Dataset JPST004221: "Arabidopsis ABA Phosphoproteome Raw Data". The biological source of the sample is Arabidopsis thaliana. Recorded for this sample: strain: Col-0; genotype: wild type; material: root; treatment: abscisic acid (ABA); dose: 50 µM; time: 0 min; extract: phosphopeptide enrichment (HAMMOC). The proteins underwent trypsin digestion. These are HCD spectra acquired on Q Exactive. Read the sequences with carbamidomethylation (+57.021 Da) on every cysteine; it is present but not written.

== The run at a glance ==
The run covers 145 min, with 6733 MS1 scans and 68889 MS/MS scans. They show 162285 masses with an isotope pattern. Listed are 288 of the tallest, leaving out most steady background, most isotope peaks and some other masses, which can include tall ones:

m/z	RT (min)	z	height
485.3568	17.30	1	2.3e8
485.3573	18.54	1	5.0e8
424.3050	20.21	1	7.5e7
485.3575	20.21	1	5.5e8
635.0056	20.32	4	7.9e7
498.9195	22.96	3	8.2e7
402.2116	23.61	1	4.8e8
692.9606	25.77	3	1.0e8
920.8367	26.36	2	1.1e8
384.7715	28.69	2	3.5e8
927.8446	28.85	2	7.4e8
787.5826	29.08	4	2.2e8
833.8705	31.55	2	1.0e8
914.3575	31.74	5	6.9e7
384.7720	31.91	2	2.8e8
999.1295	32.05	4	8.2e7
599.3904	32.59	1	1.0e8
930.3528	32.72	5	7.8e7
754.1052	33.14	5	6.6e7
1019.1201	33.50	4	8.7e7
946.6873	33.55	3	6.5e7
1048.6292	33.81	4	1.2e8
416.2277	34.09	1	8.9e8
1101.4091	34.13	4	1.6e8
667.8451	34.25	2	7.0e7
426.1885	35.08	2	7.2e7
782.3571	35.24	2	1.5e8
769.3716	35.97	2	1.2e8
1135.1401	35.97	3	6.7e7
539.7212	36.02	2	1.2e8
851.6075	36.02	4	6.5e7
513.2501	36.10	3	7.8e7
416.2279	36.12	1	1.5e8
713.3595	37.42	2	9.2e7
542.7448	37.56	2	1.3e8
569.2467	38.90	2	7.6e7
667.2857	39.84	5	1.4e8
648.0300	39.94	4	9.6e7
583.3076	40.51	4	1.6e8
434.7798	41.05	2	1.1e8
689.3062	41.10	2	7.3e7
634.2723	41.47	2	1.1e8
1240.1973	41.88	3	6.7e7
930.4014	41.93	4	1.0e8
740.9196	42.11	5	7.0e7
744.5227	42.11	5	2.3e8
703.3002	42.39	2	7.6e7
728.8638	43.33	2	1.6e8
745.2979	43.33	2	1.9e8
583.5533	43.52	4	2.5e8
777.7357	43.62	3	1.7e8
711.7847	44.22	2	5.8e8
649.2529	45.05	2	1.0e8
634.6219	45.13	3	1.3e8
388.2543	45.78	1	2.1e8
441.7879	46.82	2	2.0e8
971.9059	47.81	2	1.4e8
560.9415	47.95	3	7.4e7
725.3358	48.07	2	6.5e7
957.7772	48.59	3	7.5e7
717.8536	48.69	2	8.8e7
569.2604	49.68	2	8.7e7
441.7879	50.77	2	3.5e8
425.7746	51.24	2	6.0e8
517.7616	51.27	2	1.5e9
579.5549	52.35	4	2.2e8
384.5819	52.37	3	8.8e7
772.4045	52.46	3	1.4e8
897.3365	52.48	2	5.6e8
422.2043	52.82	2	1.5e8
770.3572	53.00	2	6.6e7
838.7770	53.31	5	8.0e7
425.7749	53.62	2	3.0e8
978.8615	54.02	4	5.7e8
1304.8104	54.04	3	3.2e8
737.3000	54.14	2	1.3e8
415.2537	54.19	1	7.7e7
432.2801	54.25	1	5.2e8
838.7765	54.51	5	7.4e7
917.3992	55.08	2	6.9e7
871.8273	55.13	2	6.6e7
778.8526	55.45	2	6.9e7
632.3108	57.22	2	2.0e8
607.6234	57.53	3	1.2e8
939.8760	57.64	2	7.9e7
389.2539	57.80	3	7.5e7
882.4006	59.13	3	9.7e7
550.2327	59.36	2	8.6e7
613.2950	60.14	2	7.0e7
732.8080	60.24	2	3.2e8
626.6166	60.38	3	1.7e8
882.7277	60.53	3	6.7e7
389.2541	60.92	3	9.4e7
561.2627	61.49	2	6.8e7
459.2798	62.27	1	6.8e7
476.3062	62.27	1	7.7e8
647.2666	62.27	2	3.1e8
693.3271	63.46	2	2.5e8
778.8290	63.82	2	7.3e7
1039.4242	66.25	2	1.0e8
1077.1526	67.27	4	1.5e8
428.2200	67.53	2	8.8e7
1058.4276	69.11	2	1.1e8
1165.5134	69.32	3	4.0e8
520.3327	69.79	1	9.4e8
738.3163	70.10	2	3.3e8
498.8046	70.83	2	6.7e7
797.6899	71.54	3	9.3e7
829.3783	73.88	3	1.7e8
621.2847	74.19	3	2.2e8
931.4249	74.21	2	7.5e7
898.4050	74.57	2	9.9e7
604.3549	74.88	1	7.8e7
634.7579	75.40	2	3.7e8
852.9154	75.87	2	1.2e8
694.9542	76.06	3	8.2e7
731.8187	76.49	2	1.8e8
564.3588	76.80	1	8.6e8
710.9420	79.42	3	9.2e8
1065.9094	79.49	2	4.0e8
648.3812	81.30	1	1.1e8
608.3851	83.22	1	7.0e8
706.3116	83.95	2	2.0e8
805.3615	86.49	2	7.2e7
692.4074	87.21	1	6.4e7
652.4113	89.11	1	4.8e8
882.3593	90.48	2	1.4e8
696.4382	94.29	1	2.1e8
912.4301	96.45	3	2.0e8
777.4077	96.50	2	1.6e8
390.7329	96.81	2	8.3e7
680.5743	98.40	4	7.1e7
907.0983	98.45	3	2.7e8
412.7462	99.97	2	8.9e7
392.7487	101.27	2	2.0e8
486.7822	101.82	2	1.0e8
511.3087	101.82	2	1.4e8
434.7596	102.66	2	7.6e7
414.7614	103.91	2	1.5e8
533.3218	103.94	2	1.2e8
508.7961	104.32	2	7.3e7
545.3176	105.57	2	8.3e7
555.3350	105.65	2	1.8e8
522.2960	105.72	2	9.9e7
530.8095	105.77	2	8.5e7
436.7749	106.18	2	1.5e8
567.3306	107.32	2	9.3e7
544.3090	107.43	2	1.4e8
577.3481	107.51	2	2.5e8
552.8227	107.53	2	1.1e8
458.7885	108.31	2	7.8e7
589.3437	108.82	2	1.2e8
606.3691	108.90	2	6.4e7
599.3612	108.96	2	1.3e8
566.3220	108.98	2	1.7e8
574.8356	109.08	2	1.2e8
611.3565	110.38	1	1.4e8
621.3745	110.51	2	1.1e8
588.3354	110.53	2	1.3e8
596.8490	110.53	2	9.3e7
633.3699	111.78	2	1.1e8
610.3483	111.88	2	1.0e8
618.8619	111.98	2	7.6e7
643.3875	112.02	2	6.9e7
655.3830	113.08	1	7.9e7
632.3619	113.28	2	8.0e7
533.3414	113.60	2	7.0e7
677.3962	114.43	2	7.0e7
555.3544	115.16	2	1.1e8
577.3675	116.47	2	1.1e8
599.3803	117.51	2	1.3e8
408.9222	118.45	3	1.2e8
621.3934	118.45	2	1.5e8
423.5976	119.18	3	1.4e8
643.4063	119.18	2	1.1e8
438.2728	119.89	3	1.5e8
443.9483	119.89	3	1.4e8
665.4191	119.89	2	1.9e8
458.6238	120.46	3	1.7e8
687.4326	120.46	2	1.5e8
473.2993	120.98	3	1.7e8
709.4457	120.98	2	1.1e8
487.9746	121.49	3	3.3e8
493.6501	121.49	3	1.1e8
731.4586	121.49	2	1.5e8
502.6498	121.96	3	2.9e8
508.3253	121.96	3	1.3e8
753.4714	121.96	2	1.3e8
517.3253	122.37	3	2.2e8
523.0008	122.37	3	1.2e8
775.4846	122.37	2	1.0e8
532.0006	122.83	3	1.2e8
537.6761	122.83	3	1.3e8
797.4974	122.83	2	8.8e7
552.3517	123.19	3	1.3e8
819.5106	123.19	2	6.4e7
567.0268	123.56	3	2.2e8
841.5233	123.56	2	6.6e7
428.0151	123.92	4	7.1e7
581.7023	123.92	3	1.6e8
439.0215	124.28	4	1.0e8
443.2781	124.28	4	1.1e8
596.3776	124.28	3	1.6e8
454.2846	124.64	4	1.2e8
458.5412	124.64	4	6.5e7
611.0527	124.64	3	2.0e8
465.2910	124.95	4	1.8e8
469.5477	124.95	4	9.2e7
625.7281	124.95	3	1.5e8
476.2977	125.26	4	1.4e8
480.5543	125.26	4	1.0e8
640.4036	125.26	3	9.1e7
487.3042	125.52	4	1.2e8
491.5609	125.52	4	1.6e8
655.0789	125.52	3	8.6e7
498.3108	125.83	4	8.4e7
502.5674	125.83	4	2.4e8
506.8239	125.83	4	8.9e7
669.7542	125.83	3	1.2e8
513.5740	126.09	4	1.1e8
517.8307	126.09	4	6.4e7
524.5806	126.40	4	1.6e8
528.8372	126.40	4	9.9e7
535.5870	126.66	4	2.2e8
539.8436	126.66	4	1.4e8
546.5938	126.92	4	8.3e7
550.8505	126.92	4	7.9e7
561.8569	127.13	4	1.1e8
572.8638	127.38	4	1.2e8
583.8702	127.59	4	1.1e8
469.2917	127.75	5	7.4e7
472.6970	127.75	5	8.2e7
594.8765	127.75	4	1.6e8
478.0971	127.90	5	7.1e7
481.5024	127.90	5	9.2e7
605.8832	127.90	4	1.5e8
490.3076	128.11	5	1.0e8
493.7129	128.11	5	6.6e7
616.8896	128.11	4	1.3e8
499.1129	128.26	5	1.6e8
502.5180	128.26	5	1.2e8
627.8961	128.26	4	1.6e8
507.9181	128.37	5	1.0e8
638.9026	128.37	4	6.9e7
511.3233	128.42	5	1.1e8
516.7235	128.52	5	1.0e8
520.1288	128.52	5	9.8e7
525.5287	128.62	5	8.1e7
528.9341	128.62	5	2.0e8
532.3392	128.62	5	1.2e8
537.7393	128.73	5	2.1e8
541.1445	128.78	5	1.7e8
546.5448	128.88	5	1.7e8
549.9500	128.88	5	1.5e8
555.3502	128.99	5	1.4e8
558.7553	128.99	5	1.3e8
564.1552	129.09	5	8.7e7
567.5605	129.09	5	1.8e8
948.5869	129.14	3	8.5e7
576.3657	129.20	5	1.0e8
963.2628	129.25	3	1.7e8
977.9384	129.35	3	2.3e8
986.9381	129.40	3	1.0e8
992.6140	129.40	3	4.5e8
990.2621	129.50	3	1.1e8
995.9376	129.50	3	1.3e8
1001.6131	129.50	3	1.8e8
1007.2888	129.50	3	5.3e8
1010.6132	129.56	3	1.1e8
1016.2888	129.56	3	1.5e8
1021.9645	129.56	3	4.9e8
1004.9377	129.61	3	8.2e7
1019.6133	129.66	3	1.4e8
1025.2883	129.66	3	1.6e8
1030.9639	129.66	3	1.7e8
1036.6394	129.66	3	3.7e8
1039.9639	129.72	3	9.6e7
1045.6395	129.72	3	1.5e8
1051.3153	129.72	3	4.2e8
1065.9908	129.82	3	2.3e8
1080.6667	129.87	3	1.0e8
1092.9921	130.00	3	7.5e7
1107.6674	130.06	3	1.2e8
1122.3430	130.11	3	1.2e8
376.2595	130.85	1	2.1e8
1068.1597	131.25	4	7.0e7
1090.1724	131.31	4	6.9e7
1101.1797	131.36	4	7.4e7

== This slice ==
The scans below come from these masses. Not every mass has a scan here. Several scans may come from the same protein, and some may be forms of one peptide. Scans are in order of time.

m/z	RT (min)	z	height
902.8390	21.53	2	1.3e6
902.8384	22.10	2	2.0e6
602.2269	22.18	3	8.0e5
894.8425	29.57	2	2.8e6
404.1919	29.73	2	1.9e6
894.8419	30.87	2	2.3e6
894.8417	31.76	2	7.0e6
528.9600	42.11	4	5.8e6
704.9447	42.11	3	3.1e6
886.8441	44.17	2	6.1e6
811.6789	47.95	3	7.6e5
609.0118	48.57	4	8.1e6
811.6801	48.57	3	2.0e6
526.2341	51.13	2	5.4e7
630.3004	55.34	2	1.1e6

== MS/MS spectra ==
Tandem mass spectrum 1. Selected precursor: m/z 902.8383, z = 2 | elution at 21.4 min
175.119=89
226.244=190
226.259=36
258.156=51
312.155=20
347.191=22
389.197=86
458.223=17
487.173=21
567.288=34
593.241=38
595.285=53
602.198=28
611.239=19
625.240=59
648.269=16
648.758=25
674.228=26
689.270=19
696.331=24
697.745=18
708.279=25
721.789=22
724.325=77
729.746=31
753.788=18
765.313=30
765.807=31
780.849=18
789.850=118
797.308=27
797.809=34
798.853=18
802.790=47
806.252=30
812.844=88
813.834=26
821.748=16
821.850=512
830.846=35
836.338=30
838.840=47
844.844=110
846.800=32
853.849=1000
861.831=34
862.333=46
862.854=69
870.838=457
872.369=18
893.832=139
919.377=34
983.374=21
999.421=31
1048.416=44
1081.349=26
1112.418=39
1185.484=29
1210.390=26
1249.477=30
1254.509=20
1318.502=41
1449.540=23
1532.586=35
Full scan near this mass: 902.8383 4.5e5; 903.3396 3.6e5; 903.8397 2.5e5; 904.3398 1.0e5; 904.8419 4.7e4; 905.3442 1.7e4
Candidates, best first: {"ISEQHEM[Oxidation]QGM[Oxidation]DMT[Phospho]R": "almost certain, 99%"}
Source protein: Ammonium transporter 1 member 3 (AMT1-3, Q9SQH9)
Interpreted peaks: prec-98^2+ (853.85) | prec-64^2+ (870.84) | prec-18^2+ (893.83) | y1 (175.12) | y3-98 (389.20) | b6 (724.33) | y10-98^2+ (625.24) | b5 (595.29) | y2-98 (258.16) | b11 (1318.50) | y9-98 (1112.42) | b10-18^2+ (593.24) | b13-98 (1532.59) | y13-98^2+ iso1 (797.81) | a5 (567.29) | y11-17^2+ (729.75) | b8 (999.42) | y6 (806.25) | y10-98 (1249.48) | y7-98 (836.34) | y4 (602.20) | y13-98^2+ (797.31) | y8 (1081.35) | y10^2+ (674.23) | y9 (1210.39) | y6-98 (708.28) | a6 (696.33) | b12 (1449.54) | y8-98 (983.37) | y3 (487.17) | b11-64 (1254.51) | b3-18 (312.16) | y11-98^2+ (689.27) | y12-98^2+ (753.79) | b4 (458.22)

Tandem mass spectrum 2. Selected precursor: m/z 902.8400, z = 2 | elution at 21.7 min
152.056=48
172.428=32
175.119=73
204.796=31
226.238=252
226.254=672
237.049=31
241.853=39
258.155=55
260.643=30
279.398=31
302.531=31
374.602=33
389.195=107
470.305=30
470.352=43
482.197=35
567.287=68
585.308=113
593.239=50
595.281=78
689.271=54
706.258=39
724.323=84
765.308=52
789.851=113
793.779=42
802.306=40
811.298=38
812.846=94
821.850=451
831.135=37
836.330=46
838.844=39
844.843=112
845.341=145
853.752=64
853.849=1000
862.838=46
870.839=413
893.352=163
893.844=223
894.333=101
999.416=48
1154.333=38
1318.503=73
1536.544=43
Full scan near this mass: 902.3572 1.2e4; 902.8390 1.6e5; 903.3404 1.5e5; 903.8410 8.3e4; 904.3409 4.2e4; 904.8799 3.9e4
Same precursor as scan 1 and at about the same time. Shared peaks include scan 1's b5, b6, b8, b11 and y1.
Candidates, best first: {"ISEQHEM[Oxidation]QGM[Oxidation]DMT[Phospho]R": "almost certain, 99%"}
Source protein: Ammonium transporter 1 member 3 (AMT1-3, Q9SQH9)
Interpreted peaks: prec-98^2+ (853.85) | prec-64^2+ (870.84) | y3-98 (389.20) | b6 (724.32) | b5 (595.28) | y1 (175.12) | b11 (1318.50) | a5 (567.29) | y2-98 (258.16) | y11-98^2+ (689.27) | b10-18^2+ (593.24) | b8 (999.42) | y7-98 (836.33) | y12-18^2+ (793.78) | internal-SEQH (482.20)

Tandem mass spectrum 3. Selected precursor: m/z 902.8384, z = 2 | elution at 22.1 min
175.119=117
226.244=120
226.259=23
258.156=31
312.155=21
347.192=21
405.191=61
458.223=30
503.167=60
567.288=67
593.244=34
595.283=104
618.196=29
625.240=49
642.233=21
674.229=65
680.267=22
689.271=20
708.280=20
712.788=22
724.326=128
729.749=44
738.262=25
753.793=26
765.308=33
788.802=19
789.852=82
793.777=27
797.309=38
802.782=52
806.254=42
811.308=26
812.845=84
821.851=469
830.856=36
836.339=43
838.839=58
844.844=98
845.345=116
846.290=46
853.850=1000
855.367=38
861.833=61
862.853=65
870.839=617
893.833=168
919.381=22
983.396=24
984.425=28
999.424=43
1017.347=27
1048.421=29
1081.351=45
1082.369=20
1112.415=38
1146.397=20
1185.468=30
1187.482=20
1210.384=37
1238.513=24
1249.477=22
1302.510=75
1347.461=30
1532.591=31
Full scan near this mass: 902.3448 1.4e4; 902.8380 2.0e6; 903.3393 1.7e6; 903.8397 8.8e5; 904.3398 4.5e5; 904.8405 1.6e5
Same precursor as scan 1. A modification may sit on another residue here, which would move the fragments between the two sites. Shared peaks include scan 1's b5, b6, b8, y1, y6, y8, y9 and y10^2+.
Candidates, best first: {"ISEQHEM[Oxidation]QGMDM[Oxidation]T[Phospho]R": "almost certain, 99%"}
Source protein: Ammonium transporter 1 member 3 (AMT1-3, Q9SQH9)
Interpreted peaks: prec-98^2+ (853.85) | prec-64^2+ (870.84) | prec-18^2+ (893.83) | b6 (724.33) | y1 (175.12) | b5 (595.28) | b11 (1302.51) | a5 (567.29) | y10^2+ (674.23) | y3-98 (405.19) | y3 (503.17) | y12^2+ (802.78) | y10-98^2+ (625.24) | y13^2+ (846.29) | y8 (1081.35) | y11-17^2+ (729.75) | y7-98 (836.34) | b8 (999.42) | y6 (806.25) | y13-98^2+ (797.31) | y9-98 (1112.42) | y9 (1210.38) | y2-98 (258.16) | b13-98 (1532.59) | y10 (1347.46) | b4 (458.22) | y4 (618.20) | y8-64 (1017.35) | y12-18^2+ (793.78) | y12-98^2+ (753.79) | y11^2+ (738.26) | b11-64 (1238.51) | y10-98 (1249.48) | b3-18 (312.16) | y10-64^2+ (642.23) | y6-98 (708.28) | b10 (1187.48) | y9-64 (1146.40) | y11-98^2+ (689.27)

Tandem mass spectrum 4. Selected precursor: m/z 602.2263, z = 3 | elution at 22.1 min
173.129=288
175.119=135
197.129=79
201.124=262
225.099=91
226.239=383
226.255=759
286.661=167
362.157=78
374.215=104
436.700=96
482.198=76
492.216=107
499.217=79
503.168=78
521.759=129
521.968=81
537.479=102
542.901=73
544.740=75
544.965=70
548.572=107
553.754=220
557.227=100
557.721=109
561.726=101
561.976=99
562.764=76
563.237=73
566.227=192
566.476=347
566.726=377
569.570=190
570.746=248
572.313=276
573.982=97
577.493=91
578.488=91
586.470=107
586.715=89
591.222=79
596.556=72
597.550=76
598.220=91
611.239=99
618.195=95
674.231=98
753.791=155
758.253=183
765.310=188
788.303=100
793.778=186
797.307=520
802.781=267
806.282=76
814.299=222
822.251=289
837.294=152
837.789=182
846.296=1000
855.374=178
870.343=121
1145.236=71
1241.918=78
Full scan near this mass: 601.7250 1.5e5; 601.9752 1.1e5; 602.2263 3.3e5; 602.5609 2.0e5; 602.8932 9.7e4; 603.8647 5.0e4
Same neutral mass as scan 3, in a different charge state and at about the same time. A modification may sit on another residue here, which would move the fragments between the two sites. Shared peaks include that scan's y1, y3, y4, y10^2+, y12^2+ and y13^2+.
Candidates, best first: {"ISEQHEMQGM[Oxidation]DM[Oxidation]T[Phospho]R": "almost certain, 99%"}
Source protein: Ammonium transporter 1 member 3 (AMT1-3, Q9SQH9)
Interpreted peaks: y13^2+ (846.30) | y13-98^2+ (797.31) | y6 (822.25) | a2 (173.13) | y12^2+ (802.78) | b2 (201.12) | y13-64^2+ (814.30) | prec-98^3+ (569.57) | y12-18^2+ (793.78) | y6-64 (758.25) | y13-17^2+ (837.79) | b7 (855.37) | y12-98^2+ (753.79) | y13-18^2+ (837.29) | y1 (175.12) | b8^2+ (492.22) | y10^2+ (674.23) | y4 (618.20) | y3 (503.17) | internal-SEQH (482.20) | prec-17^3+ (596.56)

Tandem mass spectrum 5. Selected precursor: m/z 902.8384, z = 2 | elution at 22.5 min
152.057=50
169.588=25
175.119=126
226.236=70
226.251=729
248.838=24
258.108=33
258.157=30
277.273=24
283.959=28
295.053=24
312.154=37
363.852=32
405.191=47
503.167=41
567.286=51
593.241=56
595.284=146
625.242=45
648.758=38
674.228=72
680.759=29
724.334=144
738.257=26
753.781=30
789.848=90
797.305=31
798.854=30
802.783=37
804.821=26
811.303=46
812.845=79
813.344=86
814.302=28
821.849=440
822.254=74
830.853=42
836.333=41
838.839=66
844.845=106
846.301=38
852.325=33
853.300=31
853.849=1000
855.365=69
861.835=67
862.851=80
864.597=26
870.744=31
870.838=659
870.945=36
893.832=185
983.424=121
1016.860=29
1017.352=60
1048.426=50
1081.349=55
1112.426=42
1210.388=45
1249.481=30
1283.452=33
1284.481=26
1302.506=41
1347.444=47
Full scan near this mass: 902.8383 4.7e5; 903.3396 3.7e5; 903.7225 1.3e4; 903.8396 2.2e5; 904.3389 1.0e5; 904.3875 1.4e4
Same precursor as scan 3 and at about the same time. A modification may sit on another residue here, which would move the fragments between the two sites. Recurring here: that scan's y3, y8, y9, y10, y10^2+, y11^2+, y12^2+ and y13^2+.
Candidates, best first: {"ISEQHEMQGM[Oxidation]DM[Oxidation]T[Phospho]R": "almost certain, 99%"}
Source protein: Ammonium transporter 1 member 3 (AMT1-3, Q9SQH9)
Interpreted peaks: prec-98^2+ (853.85) | prec-64^2+ (870.84) | prec-18^2+ (893.83) | b5 (595.28) | b6 (724.33) | y1 (175.12) | b8 (983.42) | y6 (822.25) | y10^2+ (674.23) | b7 (855.37) | y8-64 (1017.35) | y8 (1081.35) | a5 (567.29) | y10 (1347.44) | y3-98 (405.19) | y10-98^2+ (625.24) | y9 (1210.39) | y9-98 (1112.43) | b11 (1302.51) | y3 (503.17) | y13^2+ (846.30) | b3-18 (312.15) | y12^2+ (802.78) | internal-EQ (258.11) | y7-98 (852.33) | y10-64 (1283.45) | y13-98^2+ (797.31) | y12-98^2+ (753.78) | y10-98 (1249.48) | y2-98 (258.16) | b11-18 (1284.48) | y11^2+ (738.26)

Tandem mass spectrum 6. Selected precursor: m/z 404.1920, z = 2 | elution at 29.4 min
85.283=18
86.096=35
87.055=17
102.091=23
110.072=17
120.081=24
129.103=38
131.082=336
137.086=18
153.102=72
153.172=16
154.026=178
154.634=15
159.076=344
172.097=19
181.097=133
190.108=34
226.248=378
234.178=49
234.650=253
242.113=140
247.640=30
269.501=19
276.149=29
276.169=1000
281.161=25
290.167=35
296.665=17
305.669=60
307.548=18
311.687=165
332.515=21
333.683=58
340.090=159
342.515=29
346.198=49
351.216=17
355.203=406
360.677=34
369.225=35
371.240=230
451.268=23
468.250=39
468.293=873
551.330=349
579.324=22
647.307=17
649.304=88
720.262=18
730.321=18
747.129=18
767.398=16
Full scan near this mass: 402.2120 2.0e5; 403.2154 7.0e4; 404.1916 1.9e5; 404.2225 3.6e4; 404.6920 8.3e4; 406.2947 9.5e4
Candidates, best first: {"SAT[Phospho]PPRV": "almost certain, 99%"}
Source protein: Ammonium transporter 1 member 3 (AMT1-3, Q9SQH9)
Interpreted peaks: y5-98^2+ (276.17) | y4 (468.29) | prec-98^2+ (355.20) | y5-98 (551.33) | b2 (159.08) | a2 (131.08) | y4^2+ (234.65) | y3 (371.24) | y6-98^2+ (311.69) | b3 (340.09) | b3-98 (242.11) | y5 (649.30) | y6^2+ (360.68) | y4-17 (451.27) | b6-98^2+ (296.67) | internal-PPR (351.22)

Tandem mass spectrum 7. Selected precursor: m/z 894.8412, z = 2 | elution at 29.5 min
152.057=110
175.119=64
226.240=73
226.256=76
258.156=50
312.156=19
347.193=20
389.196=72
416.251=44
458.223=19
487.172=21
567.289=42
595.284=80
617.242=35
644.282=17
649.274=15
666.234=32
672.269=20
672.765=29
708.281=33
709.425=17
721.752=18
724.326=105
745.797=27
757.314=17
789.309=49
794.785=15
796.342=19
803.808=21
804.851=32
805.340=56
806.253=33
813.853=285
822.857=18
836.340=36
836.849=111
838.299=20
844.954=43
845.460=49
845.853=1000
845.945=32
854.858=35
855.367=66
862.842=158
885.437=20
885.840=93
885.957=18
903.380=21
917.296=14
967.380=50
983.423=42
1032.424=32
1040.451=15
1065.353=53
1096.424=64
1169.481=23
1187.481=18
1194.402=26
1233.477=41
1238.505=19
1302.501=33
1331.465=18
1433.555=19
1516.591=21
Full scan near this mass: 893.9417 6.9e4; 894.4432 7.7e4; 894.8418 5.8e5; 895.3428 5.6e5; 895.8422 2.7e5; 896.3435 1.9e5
Against scan 4, this peptide measures about 15.99 Da lighter. Shared peaks include that scan's b7 and y1. Moved by the same mass, divided by the ion's charge: that scan's y3 to 487.17, y6 to 806.25, y10^2+ to 666.23, y12^2+ to 794.79, y13^2+ to 838.30.
Candidates, best first: {"ISEQHEMQGM[Oxidation]DMT[Phospho]R": "almost certain, 99%"}
Source protein: Ammonium transporter 1 member 3 (AMT1-3, Q9SQH9)
Interpreted peaks: prec-98^2+ (845.85) | prec-64^2+ (862.84) | b6 (724.33) | prec-18^2+ (885.84) | b5 (595.28) | y3-98 (389.20) | b7 (855.37) | y9-98 (1096.42) | y1 (175.12) | y8 (1065.35) | y8-98 (967.38) | y2-98 (258.16) | y13-98^2+ (789.31) | b8 (983.42) | a5 (567.29) | y10-98 (1233.48) | y7-98 (836.34) | y10-98^2+ (617.24) | y6-98 (708.28) | b11 (1302.50) | y6 (806.25) | y10^2+ (666.23) | y12-98^2+ (745.80) | y9 (1194.40) | b10-18 (1169.48) | y3 (487.17) | b13-98 (1516.59) | y13^2+ (838.30) | b4 (458.22) | b11-64 (1238.51) | b12 (1433.56) | b3-18 (312.16) | b10 (1187.48) | y11-17^2+ (721.75) | y10 (1331.47) | b9 (1040.45) | y12^2+ (794.79) | y7-17 (917.30)

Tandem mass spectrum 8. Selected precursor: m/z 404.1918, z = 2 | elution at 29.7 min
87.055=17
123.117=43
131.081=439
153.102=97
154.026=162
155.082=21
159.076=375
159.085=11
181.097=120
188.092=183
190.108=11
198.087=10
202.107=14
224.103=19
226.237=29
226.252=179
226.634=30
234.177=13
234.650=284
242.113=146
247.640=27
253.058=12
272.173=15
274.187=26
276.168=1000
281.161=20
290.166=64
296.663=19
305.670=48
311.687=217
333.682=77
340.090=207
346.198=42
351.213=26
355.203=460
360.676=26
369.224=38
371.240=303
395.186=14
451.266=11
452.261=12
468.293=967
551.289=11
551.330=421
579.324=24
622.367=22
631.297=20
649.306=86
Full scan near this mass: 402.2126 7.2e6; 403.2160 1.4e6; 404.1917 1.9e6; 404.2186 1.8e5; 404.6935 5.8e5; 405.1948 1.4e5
Same precursor as scan 6 and at about the same time. The peaks in common include that scan's b2, b3, y3, y4, y4^2+, y5 and y6^2+.
Candidates, best first: {"SAT[Phospho]PPRV": "almost certain, 99%"}
Source protein: Ammonium transporter 1 member 3 (AMT1-3, Q9SQH9)
Interpreted peaks: y5-98^2+ (276.17) | y4 (468.29) | prec-98^2+ (355.20) | a2 (131.08) | y5-98 (551.33) | b2 (159.08) | y3 (371.24) | y4^2+ (234.65) | y6-98^2+ (311.69) | b3 (340.09) | b3-98 (242.11) | y5 (649.31) | y6^2+ (360.68) | internal-PPR (351.21) | y2 (274.19) | y6-98 (622.37) | y5-18 (631.30) | b6-98^2+ (296.66) | prec-18^2+ (395.19) | internal-AT[Phospho] (253.06) | y4-17 (451.27)

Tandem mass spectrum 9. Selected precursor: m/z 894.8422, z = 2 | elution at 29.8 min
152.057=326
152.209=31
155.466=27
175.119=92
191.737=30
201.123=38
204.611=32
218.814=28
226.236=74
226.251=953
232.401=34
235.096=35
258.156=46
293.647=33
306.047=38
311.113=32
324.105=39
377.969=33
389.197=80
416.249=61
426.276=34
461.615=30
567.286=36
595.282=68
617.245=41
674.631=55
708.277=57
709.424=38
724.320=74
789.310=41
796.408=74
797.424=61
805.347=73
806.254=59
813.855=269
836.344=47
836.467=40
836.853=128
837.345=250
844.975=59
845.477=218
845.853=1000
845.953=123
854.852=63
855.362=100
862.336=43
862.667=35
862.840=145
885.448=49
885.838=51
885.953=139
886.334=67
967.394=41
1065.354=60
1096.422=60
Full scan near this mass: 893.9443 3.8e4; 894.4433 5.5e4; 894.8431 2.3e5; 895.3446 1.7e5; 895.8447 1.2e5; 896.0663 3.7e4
The same precursor as scan 7 and at about the same time. Recurring here: that scan's b5, b6, b7, y1, y6 and y8.
Candidates, best first: {"ISEQHEMQGM[Oxidation]DMT[Phospho]R": "highly likely, 95%", "ISEQHEMQGMDM[Oxidation]T[Phospho]R": "less likely, 5%"}
Source protein: Ammonium transporter 1 member 3 (AMT1-3, Q9SQH9)
Interpreted peaks, assuming the first: prec-98^2+ (845.85) | prec-64^2+ (862.84) | b7 (855.36) | y1 (175.12) | y3-98 (389.20) | b6 (724.32) | b5 (595.28) | prec-18^2+ iso1 (886.33) | y9-98 (1096.42) | y8 (1065.35) | y6 (806.25) | y6-98 (708.28) | prec-18^2+ (885.84) | y7-98 (836.34) | y2-98 (258.16) | y13-98^2+ (789.31) | y10-98^2+ (617.25) | b2 (201.12) | a5 (567.29)

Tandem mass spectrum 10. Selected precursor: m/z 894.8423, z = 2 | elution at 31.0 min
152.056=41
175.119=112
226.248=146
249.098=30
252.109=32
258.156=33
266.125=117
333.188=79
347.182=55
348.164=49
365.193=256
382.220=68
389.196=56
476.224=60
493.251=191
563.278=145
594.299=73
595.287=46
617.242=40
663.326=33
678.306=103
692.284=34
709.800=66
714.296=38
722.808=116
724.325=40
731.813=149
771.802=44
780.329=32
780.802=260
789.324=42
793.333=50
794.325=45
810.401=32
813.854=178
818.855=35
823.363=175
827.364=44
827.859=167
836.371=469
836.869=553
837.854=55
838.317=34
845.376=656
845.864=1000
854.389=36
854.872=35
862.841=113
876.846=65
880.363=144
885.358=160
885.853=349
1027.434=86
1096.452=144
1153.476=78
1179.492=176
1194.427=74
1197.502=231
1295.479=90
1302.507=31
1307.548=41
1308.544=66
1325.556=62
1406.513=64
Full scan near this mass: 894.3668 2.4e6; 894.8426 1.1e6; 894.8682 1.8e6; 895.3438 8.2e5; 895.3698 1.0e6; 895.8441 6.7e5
Same precursor as scan 9. A modification may sit on another residue here, which would move the fragments between the two sites. Shared peaks include that scan's b5, b6 and y1.
Candidates, best first: {"ISEQHEM[Oxidation]QGMDMT[Phospho]R": "almost certain, 98%"}
Source protein: Ammonium transporter 1 member 3 (AMT1-3, Q9SQH9)
Interpreted peaks: prec-98^2+ (845.86) | prec-18^2+ (885.85) | prec-64^2+ (862.84) | y1 (175.12) | y3-98 (389.20) | b5 (595.29) | y13-98^2+ (789.32) | y10-98^2+ (617.24) | b6 (724.33) | y6-98 (692.28) | y2-98 (258.16) | b11 (1302.51)

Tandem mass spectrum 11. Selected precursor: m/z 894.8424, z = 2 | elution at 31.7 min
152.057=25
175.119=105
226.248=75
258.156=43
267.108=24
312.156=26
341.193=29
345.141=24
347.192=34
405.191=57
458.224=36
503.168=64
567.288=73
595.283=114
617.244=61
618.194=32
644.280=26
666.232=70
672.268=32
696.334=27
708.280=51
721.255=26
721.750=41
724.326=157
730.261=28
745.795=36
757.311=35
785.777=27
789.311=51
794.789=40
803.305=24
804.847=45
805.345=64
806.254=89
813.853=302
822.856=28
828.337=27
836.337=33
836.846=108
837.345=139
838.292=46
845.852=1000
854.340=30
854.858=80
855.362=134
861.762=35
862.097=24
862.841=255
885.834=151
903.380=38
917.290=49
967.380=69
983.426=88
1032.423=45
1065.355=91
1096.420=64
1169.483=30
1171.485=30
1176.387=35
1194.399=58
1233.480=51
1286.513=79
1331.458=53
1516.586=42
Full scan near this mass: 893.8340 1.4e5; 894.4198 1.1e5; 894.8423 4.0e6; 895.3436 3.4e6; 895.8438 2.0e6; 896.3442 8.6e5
The same precursor as scan 10. A modification may sit on another residue here, which would move the fragments between the two sites. Shared peaks include that scan's b5, b6 and y1.
Candidates, best first: {"ISEQHEMQGMDM[Oxidation]T[Phospho]R": "almost certain, 99%"}
Source protein: Ammonium transporter 1 member 3 (AMT1-3, Q9SQH9)
Interpreted peaks: prec-98^2+ (845.85) | prec-64^2+ (862.84) | b6 (724.33) | prec-18^2+ (885.83) | b7 (855.36) | b5 (595.28) | y1 (175.12) | y8 (1065.36) | y6 (806.25) | b8 (983.43) | b11 (1286.51) | a5 (567.29) | y10^2+ (666.23) | y8-98 (967.38) | y9-98 (1096.42) | y3 (503.17) | y10-98^2+ (617.24) | y9 (1194.40) | y3-98 (405.19) | y10 (1331.46) | y13-98^2+ (789.31) | y6-98 (708.28) | y10-98 (1233.48) | y7-17 (917.29) | y13^2+ (838.29) | y2-98 (258.16) | b13-98 (1516.59) | y11-17^2+ (721.75) | y12^2+ (794.79) | y12-98^2+ (745.80) | b4 (458.22) | y9-18 (1176.39) | y7-98 (836.34) | y4 (618.19) | b10 (1171.49) | y11^2+ (730.26) | y12-18^2+ (785.78) | a6 (696.33) | b3-18 (312.16) | y11-18^2+ (721.26) | internal-HE (267.11) | internal-SEQ (345.14)

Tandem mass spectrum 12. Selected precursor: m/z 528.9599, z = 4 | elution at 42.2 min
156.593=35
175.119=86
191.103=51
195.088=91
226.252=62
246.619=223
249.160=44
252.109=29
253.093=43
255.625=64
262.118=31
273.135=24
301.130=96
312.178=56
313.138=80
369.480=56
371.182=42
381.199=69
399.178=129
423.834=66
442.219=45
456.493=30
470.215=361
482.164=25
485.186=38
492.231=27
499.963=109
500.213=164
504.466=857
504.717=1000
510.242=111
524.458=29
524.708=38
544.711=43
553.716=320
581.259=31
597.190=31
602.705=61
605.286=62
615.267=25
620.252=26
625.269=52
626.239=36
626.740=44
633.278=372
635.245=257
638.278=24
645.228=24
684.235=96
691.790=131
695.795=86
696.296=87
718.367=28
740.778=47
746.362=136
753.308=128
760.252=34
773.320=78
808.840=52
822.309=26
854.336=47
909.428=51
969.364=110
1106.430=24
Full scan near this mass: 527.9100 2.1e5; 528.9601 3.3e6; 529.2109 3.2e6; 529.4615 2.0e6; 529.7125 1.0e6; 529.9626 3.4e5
Candidates, best first: {"HGGFAYIYHDNDDES[Phospho]HR": "almost certain, 99%"}
Source protein: Ammonium transporter 1 member 3 (AMT1-3, Q9SQH9)
Interpreted peaks: prec-98^4+ iso1 (504.72) | prec-98^4+ (504.47) | b6 (633.28) | b5 (470.22) | y9-98^2+ (553.72) | y10-98^2+ (635.25) | b7 (746.36) | y11-98^2+ (691.79) | b4 (399.18) | b13^2+ (753.31) | y4-98 (510.24) | y8-98 (969.36) | y10^2+ (684.24) | internal-YH (301.13) | b2 (195.09) | b12^2+ iso1 (696.30) | y1 (175.12) | b12^2+ (695.80) | y5-98^2+ (313.14) | y12-98^2+ (773.32) | y3-98 (381.20) | y4-98^2+ (255.63) | a6 (605.29) | y9^2+ (602.71) | y2 (312.18) | y5-98 (625.27) | y3-98^2+ (191.10) | b8 (909.43) | y11^2+ (740.78) | y7-98 (854.34) | a5 (442.22) | internal-HD (253.09) | a4 (371.18) | y8-98^2+ (485.19) | prec-17^4+ (524.71) | y2^2+ (156.59) | internal-GGF (262.12) | b10^2+ (581.26) | y10^3+ (456.49) | b3 (252.11) | prec-18^4+ (524.46) | a7 (718.37) | y12^2+ (822.31) | b6-18 (615.27) | internal-HDND (482.16) | b11^2+ (638.28) | y9-98 (1106.43) | internal-YH-28 (273.14)

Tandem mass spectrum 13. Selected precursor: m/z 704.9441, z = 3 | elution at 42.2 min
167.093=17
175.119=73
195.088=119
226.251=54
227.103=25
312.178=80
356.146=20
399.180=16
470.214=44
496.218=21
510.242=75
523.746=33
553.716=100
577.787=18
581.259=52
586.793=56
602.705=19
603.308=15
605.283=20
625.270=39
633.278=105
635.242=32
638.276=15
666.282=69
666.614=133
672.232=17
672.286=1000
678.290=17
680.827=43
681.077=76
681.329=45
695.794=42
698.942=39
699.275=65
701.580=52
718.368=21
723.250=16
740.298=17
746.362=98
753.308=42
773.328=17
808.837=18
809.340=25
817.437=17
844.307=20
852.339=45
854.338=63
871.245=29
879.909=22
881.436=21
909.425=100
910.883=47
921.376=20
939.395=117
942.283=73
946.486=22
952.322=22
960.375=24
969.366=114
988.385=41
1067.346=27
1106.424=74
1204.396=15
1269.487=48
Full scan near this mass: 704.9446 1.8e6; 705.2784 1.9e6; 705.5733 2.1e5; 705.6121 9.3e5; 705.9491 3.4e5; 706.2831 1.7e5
The same neutral mass as scan 12, in a different charge state and at about the same time. Shared peaks include scan 12's b8, b10^2+, b11^2+, b12^2+, b13^2+, y1, y2 and y9^2+.
Candidates, best first: {"HGGFAYIYHDNDDES[Phospho]HR": "almost certain, 99%"}
Source protein: Ammonium transporter 1 member 3 (AMT1-3, Q9SQH9)
Interpreted peaks: prec-98^3+ (672.29) | b2 (195.09) | y16-98^2+ (939.40) | y8-98 (969.37) | b6 (633.28) | y9-98^2+ (553.72) | b8 (909.43) | b7 (746.36) | y2 (312.18) | y4-98 (510.24) | y9-98 (1106.42) | y1 (175.12) | prec-17^3+ (699.28) | y7-98 (854.34) | b10^2+ (581.26) | y10-98 (1269.49) | y15-98^2+ (910.88) | b15-98^2+ (852.34) | b5 (470.21) | b13^2+ (753.31) | b12^2+ (695.79) | y16^2+ (988.39) | prec-18^3+ (698.94) | y5-98 (625.27) | b9^2+ (523.75) | y10-98^2+ (635.24) | y8 (1067.35) | y7 (952.32) | a7 (718.37) | a8 (881.44) | a6 (605.28) | y9^2+ (602.71) | a2 (167.09) | y12-98^2+ (773.33) | y6-98 (740.30) | b4 (399.18) | y5 (723.25) | y9 (1204.40) | b11^2+ (638.28)

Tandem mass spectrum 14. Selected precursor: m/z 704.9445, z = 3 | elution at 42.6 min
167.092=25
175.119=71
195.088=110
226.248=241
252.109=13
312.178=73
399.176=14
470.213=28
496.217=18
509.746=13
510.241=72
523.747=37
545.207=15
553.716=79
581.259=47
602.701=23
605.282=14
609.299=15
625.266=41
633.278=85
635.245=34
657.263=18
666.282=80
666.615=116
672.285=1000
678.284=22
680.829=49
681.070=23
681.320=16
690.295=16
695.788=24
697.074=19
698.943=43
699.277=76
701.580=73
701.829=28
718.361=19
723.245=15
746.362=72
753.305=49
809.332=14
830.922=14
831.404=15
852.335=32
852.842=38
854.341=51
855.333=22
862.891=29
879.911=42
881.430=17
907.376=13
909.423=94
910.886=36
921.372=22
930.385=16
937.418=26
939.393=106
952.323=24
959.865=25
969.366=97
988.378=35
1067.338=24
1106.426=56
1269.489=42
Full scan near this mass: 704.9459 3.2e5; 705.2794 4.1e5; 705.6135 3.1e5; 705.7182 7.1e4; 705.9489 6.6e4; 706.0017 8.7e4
The same neutral mass as scan 12, in a different charge state and at about the same time. Recurring here: scan 12's b7, b8, b10^2+, b12^2+, b13^2+, y1, y2 and y9^2+.
Candidates, best first: {"HGGFAYIYHDNDDES[Phospho]HR": "almost certain, 99%"}
Source protein: Ammonium transporter 1 member 3 (AMT1-3, Q9SQH9)
Interpreted peaks: prec-98^3+ (672.29) | b2 (195.09) | y16-98^2+ (939.39) | y8-98 (969.37) | b8 (909.42) | b6 (633.28) | y9-98^2+ (553.72) | prec-17^3+ (699.28) | y2 (312.18) | y4-98 (510.24) | b7 (746.36) | y1 (175.12) | y9-98 (1106.43) | y7-98 (854.34) | b13^2+ (753.31) | b10^2+ (581.26) | prec-18^3+ (698.94) | y10-98 (1269.49) | y5-98 (625.27) | b15-98^2+ iso1 (852.84) | b9^2+ (523.75) | y15-98^2+ (910.89) | y16^2+ (988.38) | y10-98^2+ (635.25) | b15-98^2+ (852.34) | b5 (470.21) | y15^2+ (959.87) | a2 (167.09) | b12^2+ (695.79) | y7 (952.32) | y8 (1067.34) | y9^2+ (602.70) | a7 (718.36) | a8 (881.43) | y5 (723.25) | b4 (399.18) | a6 (605.28) | b3 (252.11)

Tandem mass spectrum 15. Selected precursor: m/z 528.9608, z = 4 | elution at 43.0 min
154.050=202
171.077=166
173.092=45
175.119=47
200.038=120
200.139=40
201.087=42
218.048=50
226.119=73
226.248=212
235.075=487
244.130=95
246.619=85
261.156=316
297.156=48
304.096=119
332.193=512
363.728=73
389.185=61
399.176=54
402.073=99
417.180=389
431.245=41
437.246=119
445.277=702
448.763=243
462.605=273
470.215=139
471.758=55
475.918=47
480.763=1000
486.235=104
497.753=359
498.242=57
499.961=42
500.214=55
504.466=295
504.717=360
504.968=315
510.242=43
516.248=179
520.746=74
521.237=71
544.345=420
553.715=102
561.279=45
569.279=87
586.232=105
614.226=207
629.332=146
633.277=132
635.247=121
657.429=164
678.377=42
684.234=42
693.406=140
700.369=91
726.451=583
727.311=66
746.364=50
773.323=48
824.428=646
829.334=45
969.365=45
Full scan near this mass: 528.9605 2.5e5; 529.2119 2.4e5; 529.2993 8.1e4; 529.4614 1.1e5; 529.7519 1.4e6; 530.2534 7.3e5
Same neutral mass as scan 14, in a different charge state and at about the same time. Shared peaks include that scan's b4, b5, b6, b7 and y1.
Candidates, best first: {"HGGFAYIYHDNDDES[Phospho]HR": "highly likely, 90%"}
Source protein: Ammonium transporter 1 member 3 (AMT1-3, Q9SQH9)
Interpreted peaks: prec-98^4+ iso1 (504.72) | prec-98^4+ iso2 (504.97) | prec-98^4+ (504.47) | b5 (470.22) | b6 (633.28) | y10-98^2+ (635.25) | y9-98^2+ (553.72) | b4 (399.18) | b7 (746.36) | y12-98^2+ (773.32) | y1 (175.12) | y8-98 (969.37) | y4-98 (510.24) | y10^2+ (684.23)

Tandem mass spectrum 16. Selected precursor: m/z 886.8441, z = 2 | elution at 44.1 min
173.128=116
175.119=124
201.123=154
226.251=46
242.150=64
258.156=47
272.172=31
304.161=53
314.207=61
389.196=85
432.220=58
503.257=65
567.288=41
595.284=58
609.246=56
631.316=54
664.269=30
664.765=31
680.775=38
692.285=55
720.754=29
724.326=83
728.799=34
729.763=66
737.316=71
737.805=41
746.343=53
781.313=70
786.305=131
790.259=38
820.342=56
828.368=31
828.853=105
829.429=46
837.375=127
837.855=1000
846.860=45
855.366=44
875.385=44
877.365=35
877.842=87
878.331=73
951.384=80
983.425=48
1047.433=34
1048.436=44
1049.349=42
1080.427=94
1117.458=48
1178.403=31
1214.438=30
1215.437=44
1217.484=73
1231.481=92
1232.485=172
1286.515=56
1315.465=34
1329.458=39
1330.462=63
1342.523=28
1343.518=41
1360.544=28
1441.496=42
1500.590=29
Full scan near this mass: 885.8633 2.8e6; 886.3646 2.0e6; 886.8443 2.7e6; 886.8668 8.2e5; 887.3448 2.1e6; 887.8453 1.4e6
Compared with scan 7, the neutral mass is about 15.99 Da lighter. The peaks in common include that scan's b5, b6, b7, b8 and y1. Moved by the same mass: that scan's b11 to 1286.52, y6 to 790.26, y9 to 1178.40, y10 to 1315.47.
Candidates, best first: {"ISEQHEMQGMDMT[Phospho]R": "almost certain, 99%"}
Source protein: Ammonium transporter 1 member 3 (AMT1-3, Q9SQH9)
Interpreted peaks: prec-98^2+ (837.86) | b2 (201.12) | y1 (175.12) | a2 (173.13) | y9-98 (1080.43) | prec-18^2+ (877.84) | y3-98 (389.20) | b6 (724.33) | y8-98 (951.38) | prec-17^2+ (878.33) | y10-98 (1217.48) | y13-98^2+ (781.31) | b5 (595.28) | y7-98 (820.34) | y10-98^2+ (609.25) | b11 (1286.52) | y6-98 (692.29) | b8 (983.43) | y2-98 (258.16) | b7 (855.37) | a5 (567.29) | y6 (790.26) | y10 (1315.47) | y9 (1178.40) | b13-98 (1500.59)

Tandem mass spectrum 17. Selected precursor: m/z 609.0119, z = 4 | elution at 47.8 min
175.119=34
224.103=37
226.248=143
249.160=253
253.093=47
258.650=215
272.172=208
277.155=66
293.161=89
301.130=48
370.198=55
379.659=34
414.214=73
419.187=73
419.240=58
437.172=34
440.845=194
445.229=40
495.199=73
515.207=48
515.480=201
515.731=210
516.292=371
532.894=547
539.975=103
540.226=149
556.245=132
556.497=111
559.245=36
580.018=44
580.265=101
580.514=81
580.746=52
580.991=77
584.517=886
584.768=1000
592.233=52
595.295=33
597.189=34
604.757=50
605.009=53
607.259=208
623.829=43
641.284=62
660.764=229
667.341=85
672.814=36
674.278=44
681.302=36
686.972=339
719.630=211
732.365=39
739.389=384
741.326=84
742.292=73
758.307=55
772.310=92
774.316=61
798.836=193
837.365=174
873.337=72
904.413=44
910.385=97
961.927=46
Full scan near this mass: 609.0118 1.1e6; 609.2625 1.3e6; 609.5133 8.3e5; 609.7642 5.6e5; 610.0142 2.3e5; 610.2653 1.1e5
Candidates, best first: {"IYHDNDDESHRVDPGS[Phospho]PFPR": "almost certain, 99%"}
Source protein: Ammonium transporter 1 member 3 (AMT1-3, Q9SQH9)
Interpreted peaks: prec-98^4+ iso1 (584.77) | prec-98^4+ (584.52) | b13^3+ (532.89) | y7-98 (739.39) | y4 (516.29) | a2 (249.16) | y4^2+ (258.65) | y18^3+ (719.63) | y2 (272.17) | b13^2+ (798.84) | y7 (837.37) | y18^4+ iso1 (540.23) | y18^4+ (539.98) | b16-98^2+ (910.39) | y5-98^2+ (293.16) | y12-98^2+ (667.34) | b12^2+ (741.33) | b3 (414.21) | y7^2+ (419.19) | b7 (873.34) | b2 (277.16) | y3 (419.24) | y7-98^2+ (370.20) | b6 (758.31) | prec-17^4+ iso1 (605.01) | prec-17^4+ (604.76) | internal-YH (301.13) | internal-HD (253.09) | y11-98^2+ (623.83) | y11^2+ (672.81) | y14^3+ (559.25) | y1 (175.12) | b6^2+ (379.66) | b7^2+ (437.17)

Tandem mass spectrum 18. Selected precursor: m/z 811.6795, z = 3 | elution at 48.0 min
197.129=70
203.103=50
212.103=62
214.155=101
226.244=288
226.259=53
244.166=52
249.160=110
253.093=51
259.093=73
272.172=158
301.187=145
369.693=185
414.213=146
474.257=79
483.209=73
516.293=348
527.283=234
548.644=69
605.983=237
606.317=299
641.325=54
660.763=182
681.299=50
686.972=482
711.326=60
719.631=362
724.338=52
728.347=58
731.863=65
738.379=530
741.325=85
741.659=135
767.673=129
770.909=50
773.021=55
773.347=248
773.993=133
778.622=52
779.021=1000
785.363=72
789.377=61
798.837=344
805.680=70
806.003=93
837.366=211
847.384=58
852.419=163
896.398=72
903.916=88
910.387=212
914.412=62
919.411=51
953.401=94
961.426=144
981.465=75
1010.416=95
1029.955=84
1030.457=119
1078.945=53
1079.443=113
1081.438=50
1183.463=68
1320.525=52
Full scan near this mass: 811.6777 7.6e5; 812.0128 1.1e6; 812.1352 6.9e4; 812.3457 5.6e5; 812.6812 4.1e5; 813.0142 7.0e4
The same neutral mass as scan 17, at another charge and at about the same time. Recurring here: that scan's b3, b12^2+, b13^2+, y2, y4, y7 and y18^3+.
Candidates, best first: {"IYHDNDDESHRVDPGS[Phospho]PFPR": "highly likely, 90%"}
Source protein: Ammonium transporter 1 member 3 (AMT1-3, Q9SQH9)
Interpreted peaks: prec-98^3+ (779.02) | y18^3+ (719.63) | y4 (516.29) | b13^2+ (798.84) | b16-98^2+ (910.39) | y7 (837.37) | y2 (272.17) | b3 (414.21) | y17-98^2+ (961.43) | y18-98^2+ iso1 (1030.46) | y18^2+ iso1 (1079.44) | a2 (249.16) | y17^2+ (1010.42) | prec-17^3+ (806.00) | y16-98^2+ (903.92) | b12^2+ (741.33) | y18-98^2+ (1029.96) | prec-18^3+ (805.68) | y13-98^2+ (731.86) | y14-98^2+ (789.38) | y18^2+ (1078.95) | b18^2+ (1081.44)

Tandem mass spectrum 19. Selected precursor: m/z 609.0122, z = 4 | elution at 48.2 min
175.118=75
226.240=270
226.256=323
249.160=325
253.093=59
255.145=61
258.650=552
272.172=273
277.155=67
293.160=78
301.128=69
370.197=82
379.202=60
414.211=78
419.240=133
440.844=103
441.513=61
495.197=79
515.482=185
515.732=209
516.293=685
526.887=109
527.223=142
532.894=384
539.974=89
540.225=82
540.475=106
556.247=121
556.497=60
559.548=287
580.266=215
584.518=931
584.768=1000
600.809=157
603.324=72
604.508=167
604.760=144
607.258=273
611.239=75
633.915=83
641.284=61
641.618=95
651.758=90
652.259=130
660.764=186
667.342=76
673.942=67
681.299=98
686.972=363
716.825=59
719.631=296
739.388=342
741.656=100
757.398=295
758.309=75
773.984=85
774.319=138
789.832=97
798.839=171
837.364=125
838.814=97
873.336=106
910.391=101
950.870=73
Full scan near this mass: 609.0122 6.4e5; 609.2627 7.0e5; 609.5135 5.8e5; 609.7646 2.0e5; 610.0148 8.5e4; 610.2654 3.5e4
The same precursor as scan 17 and at about the same time. Shared peaks include scan 17's y1, y2, y3, y4, y4^2+, y7, y18^3+ and y18^4+.
Candidates, best first: {"IYHDNDDESHRVDPGS[Phospho]PFPR": "more likely than not, 65%", "IYHDNDDES[Phospho]HRVDPGSPFPR": "less likely, 30%"}
Source protein: Ammonium transporter 1 member 3 (AMT1-3, Q9SQH9)
Interpreted peaks, assuming the first: prec-98^4+ iso1 (584.77) | prec-98^4+ (584.52) | y4 (516.29) | y4^2+ (258.65) | b13^3+ (532.89) | y7-98 (739.39) | a2 (249.16) | y18^3+ (719.63) | y2 (272.17) | b13^2+ (798.84) | prec-18^4+ (604.51) | prec-17^4+ (604.76) | y19^3+ iso1 (774.32) | y3 (419.24) | y7 (837.36) | y18^4+ iso2 (540.48) | b7 (873.34) | b16-98^2+ (910.39) | b13-18^2+ (789.83) | y18^4+ (539.97) | y19^3+ (773.98) | y18^4+ iso1 (540.23) | y7-98^2+ (370.20) | y5-98^2+ (293.16) | b3 (414.21) | y12-98^2+ (667.34) | y1 (175.12) | b6 (758.31) | internal-YH (301.13) | y17^3+ (673.94) | b2 (277.16) | y2-17 (255.15) | internal-HD (253.09)

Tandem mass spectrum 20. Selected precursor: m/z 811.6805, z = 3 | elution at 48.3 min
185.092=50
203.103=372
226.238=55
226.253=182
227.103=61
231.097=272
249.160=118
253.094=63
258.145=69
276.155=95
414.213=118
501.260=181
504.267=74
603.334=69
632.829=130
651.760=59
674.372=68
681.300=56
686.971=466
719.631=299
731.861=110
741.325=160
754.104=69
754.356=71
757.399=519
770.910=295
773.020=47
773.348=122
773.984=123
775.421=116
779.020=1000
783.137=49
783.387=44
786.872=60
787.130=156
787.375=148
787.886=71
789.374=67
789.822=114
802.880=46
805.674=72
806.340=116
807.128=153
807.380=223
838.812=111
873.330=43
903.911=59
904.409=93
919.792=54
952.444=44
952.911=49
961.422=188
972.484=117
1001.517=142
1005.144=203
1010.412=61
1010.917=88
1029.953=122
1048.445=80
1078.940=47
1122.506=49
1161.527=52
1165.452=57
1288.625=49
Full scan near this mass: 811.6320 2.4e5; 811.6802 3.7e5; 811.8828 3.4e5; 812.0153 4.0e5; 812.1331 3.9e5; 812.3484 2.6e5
Same neutral mass as scan 17, in a different charge state. A modification may sit on another residue here, which would move the fragments between the two sites. Shared peaks include scan 17's b3, b7 and y18^3+.
Candidates, best first: {"IYHDNDDES[Phospho]HRVDPGSPFPR": "highly likely, 90%"}
Source protein: Ammonium transporter 1 member 3 (AMT1-3, Q9SQH9)
Interpreted peaks: prec-98^3+ (779.02) | y7 (757.40) | y18^3+ (719.63) | y17-98^2+ (961.42) | y11^2+ (632.83) | y19^3+ (773.98) | y18-98^2+ (1029.95) | a2 (249.16) | b3 (414.21) | b13-98^2+ (789.82) | b13^2+ (838.81) | y13-98^2+ (731.86) | y16-98^2+ iso1 (904.41) | y17^2+ iso1 (1010.92) | prec-18^3+ (805.67) | y5 (603.33) | y14-98^2+ (789.37) | y17^2+ (1010.41) | y16-98^2+ (903.91) | y16^2+ (952.91) | y18^2+ (1078.94) | b7 (873.33)

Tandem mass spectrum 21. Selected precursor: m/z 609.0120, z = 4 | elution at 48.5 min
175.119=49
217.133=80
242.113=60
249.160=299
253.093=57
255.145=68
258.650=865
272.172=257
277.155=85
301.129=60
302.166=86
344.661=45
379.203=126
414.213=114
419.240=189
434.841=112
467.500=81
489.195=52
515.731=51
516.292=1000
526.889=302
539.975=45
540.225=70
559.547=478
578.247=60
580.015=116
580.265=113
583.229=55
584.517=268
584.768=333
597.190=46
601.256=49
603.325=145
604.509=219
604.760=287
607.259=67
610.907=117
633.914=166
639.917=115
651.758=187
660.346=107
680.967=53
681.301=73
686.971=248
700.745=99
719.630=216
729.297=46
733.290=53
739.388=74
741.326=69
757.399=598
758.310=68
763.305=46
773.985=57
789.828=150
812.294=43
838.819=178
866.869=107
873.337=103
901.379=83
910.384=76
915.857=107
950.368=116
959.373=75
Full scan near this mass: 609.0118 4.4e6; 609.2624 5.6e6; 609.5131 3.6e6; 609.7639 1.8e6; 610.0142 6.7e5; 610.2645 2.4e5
Same precursor as scan 17. A modification may sit on another residue here, which would move the fragments between the two sites. The peaks in common include that scan's b7, y1, y2, y3, y4, y4^2+, y18^3+ and y18^4+.
Candidates, best first: {"IYHDNDDES[Phospho]HRVDPGSPFPR": "almost certain, 99%"}
Source protein: Ammonium transporter 1 member 3 (AMT1-3, Q9SQH9)
Interpreted peaks: y4 (516.29) | y4^2+ (258.65) | y7 (757.40) | b13^3+ (559.55) | prec-98^4+ iso1 (584.77) | a2 (249.16) | prec-17^4+ (604.76) | prec-98^4+ (584.52) | y2 (272.17) | prec-18^4+ (604.51) | y18^3+ (719.63) | y3 (419.24) | b13^2+ (838.82) | b13-98^2+ (789.83) | y5 (603.33) | y7^2+ (379.20) | b15^3+ (610.91) | b16-18^2+ (950.37) | b16^3+ (639.92) | b3 (414.21) | b15^2+ (915.86) | y6 (660.35) | b15-98^2+ (866.87) | b7 (873.34) | y5^2+ (302.17) | b2 (277.16) | b16-98^2+ (910.38) | b16^2+ (959.37) | y7-18 (739.39) | y18^4+ iso1 (540.23) | b6 (758.31) | y2-17 (255.15) | internal-YH (301.13) | internal-PGS (242.11) | y19^3+ (773.99) | internal-HD (253.09) | y1 (175.12) | y18^4+ (539.98)

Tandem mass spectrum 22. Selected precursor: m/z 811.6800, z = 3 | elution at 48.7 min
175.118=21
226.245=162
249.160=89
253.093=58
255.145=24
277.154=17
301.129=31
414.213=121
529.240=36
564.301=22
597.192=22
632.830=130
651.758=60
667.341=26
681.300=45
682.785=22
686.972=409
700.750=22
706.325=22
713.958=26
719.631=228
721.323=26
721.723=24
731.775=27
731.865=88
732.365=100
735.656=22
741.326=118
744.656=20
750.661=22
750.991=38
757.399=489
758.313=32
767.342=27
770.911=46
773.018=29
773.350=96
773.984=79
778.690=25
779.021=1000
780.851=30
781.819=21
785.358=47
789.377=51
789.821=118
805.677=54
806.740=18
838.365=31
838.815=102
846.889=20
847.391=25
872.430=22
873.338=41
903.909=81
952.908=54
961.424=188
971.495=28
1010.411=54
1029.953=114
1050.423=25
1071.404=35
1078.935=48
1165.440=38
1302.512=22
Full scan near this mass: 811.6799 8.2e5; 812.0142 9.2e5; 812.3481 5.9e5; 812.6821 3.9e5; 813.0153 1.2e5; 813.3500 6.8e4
Same neutral mass as scan 17, at another charge. A modification may sit on another residue here, which would move the fragments between the two sites. Recurring here: scan 17's b2, b3, b6, b7, y1 and y18^3+.
Candidates, best first: {"IYHDNDDES[Phospho]HRVDPGSPFPR": "almost certain, 99%"}
Source protein: Ammonium transporter 1 member 3 (AMT1-3, Q9SQH9)
Interpreted peaks: prec-98^3+ (779.02) | y7 (757.40) | y18^3+ (719.63) | y17-98^2+ (961.42) | y11^2+ (632.83) | b3 (414.21) | y18-98^2+ (1029.95) | b13^2+ (838.82) | y13-98^2+ iso1 (732.37) | a2 (249.16) | y13-98^2+ (731.87) | y16-98^2+ (903.91) | y19^3+ (773.98) | internal-HD (253.09) | y17^2+ (1010.41) | y16^2+ (952.91) | prec-18^3+ (805.68) | y14-98^2+ (789.38) | y18^2+ (1078.94) | b7 (873.34) | b4 (529.24) | b9-98 (1071.40) | b6 (758.31) | internal-YH (301.13) | y14^2+ (838.37) | y13^2+ (780.85) | y9 (971.50) | b11^2+ (731.78) | y12-98^2+ (667.34) | y15-98^2+ iso1 (847.39) | y2-17 (255.15) | y8 (872.43) | b11-98^2+ (682.79) | y10^2+ (564.30) | y1 (175.12) | y15-98^2+ (846.89) | b2 (277.15)

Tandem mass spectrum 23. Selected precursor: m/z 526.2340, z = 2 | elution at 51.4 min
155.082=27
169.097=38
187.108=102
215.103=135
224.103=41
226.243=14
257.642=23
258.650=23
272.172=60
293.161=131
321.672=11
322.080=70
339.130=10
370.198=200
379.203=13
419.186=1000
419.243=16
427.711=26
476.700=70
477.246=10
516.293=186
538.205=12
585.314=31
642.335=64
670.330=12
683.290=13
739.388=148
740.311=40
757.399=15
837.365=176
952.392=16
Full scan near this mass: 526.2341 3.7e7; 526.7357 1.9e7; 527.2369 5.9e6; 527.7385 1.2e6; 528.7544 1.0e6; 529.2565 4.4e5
Compared with scan 18, this peptide measures about 1381.56 Da lighter. The peaks in common include that scan's y2, y4 and y7.
Candidates, best first: {"VDPGS[Phospho]PFPR": "almost certain, 99%"}
Source protein: Ammonium transporter 1 member 3 (AMT1-3, Q9SQH9)
Interpreted peaks: y7^2+ (419.19) | y7-98^2+ (370.20) | y4 (516.29) | y7 (837.37) | y7-98 (739.39) | b2 (215.10) | y5-98^2+ (293.16) | a2 (187.11) | internal-PGS[Phospho] (322.08) | y8^2+ (476.70) | y6-98 (642.34) | y2 (272.17) | y6 (740.31) | y5-98 (585.31) | internal-PG (155.08) | y8-98^2+ (427.71) | y4^2+ (258.65) | y8 (952.39) | y3 (419.24) | y5 (683.29) | y6-98^2+ (321.67) | prec-98^2+ (477.25)

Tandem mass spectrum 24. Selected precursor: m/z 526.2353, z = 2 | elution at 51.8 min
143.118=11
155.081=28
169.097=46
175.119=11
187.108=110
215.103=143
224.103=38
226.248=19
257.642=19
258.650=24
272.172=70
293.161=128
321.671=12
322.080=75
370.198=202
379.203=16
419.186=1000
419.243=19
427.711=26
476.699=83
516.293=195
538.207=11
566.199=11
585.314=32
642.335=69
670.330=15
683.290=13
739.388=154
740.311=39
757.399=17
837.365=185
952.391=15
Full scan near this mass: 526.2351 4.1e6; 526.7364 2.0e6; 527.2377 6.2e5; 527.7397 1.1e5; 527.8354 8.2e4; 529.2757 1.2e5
The same precursor as scan 23 and at about the same time. Recurring here: scan 23's y4, y4^2+, y5, y6, y7, y7^2+, y8 and y8^2+.
Candidates, best first: {"VDPGS[Phospho]PFPR": "almost certain, 99%"}
Source protein: Ammonium transporter 1 member 3 (AMT1-3, Q9SQH9)
Interpreted peaks: y7^2+ (419.19) | y7-98^2+ (370.20) | y4 (516.29) | y7 (837.37) | y7-98 (739.39) | b2 (215.10) | y5-98^2+ (293.16) | a2 (187.11) | y8^2+ (476.70) | internal-PGS[Phospho] (322.08) | y2 (272.17) | y6-98 (642.34) | y6 (740.31) | y5-98 (585.31) | internal-PG (155.08) | y8-98^2+ (427.71) | y4^2+ (258.65) | y3 (419.24) | y8 (952.39) | y5 (683.29) | y6-98^2+ (321.67) | y1 (175.12) | internal-PGS[Phospho]PF (566.20)

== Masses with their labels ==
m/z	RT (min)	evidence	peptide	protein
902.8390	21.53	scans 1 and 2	ISEQHEM[Oxidation]QGM[Oxidation]DMT[Phospho]R	AMT1-3
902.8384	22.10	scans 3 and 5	ISEQHEM[Oxidation]QGMDM[Oxidation]T[Phospho]R	AMT1-3
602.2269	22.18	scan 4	ISEQHEMQGM[Oxidation]DM[Oxidation]T[Phospho]R	AMT1-3
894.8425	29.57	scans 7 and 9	ISEQHEMQGM[Oxidation]DMT[Phospho]R	AMT1-3
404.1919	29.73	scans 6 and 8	SAT[Phospho]PPRV	AMT1-3
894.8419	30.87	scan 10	ISEQHEM[Oxidation]QGMDMT[Phospho]R	AMT1-3
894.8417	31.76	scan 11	ISEQHEMQGMDM[Oxidation]T[Phospho]R	AMT1-3
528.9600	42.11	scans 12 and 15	HGGFAYIYHDNDDES[Phospho]HR	AMT1-3
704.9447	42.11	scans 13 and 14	HGGFAYIYHDNDDES[Phospho]HR	AMT1-3
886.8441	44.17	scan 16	ISEQHEMQGMDMT[Phospho]R	AMT1-3
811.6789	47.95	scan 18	IYHDNDDESHRVDPGS[Phospho]PFPR	AMT1-3
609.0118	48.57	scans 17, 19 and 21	IYHDNDDESHRVDPGS[Phospho]PFPR	AMT1-3
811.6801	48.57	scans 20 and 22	IYHDNDDES[Phospho]HRVDPGSPFPR	AMT1-3
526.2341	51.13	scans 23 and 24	VDPGS[Phospho]PFPR	AMT1-3
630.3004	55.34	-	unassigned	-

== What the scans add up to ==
- Scans 1, 2, 3, 4, 5, 6, 7, 8, 9, 10, 11, 12, 13, 14, 15, 16, 17, 18, 19, 20, 21, 22, 23 and 24: 5 peptides of Ammonium transporter 1 member 3 (AMT1-3, Q9SQH9). These scans cover residues 452-498 of its 498 residues.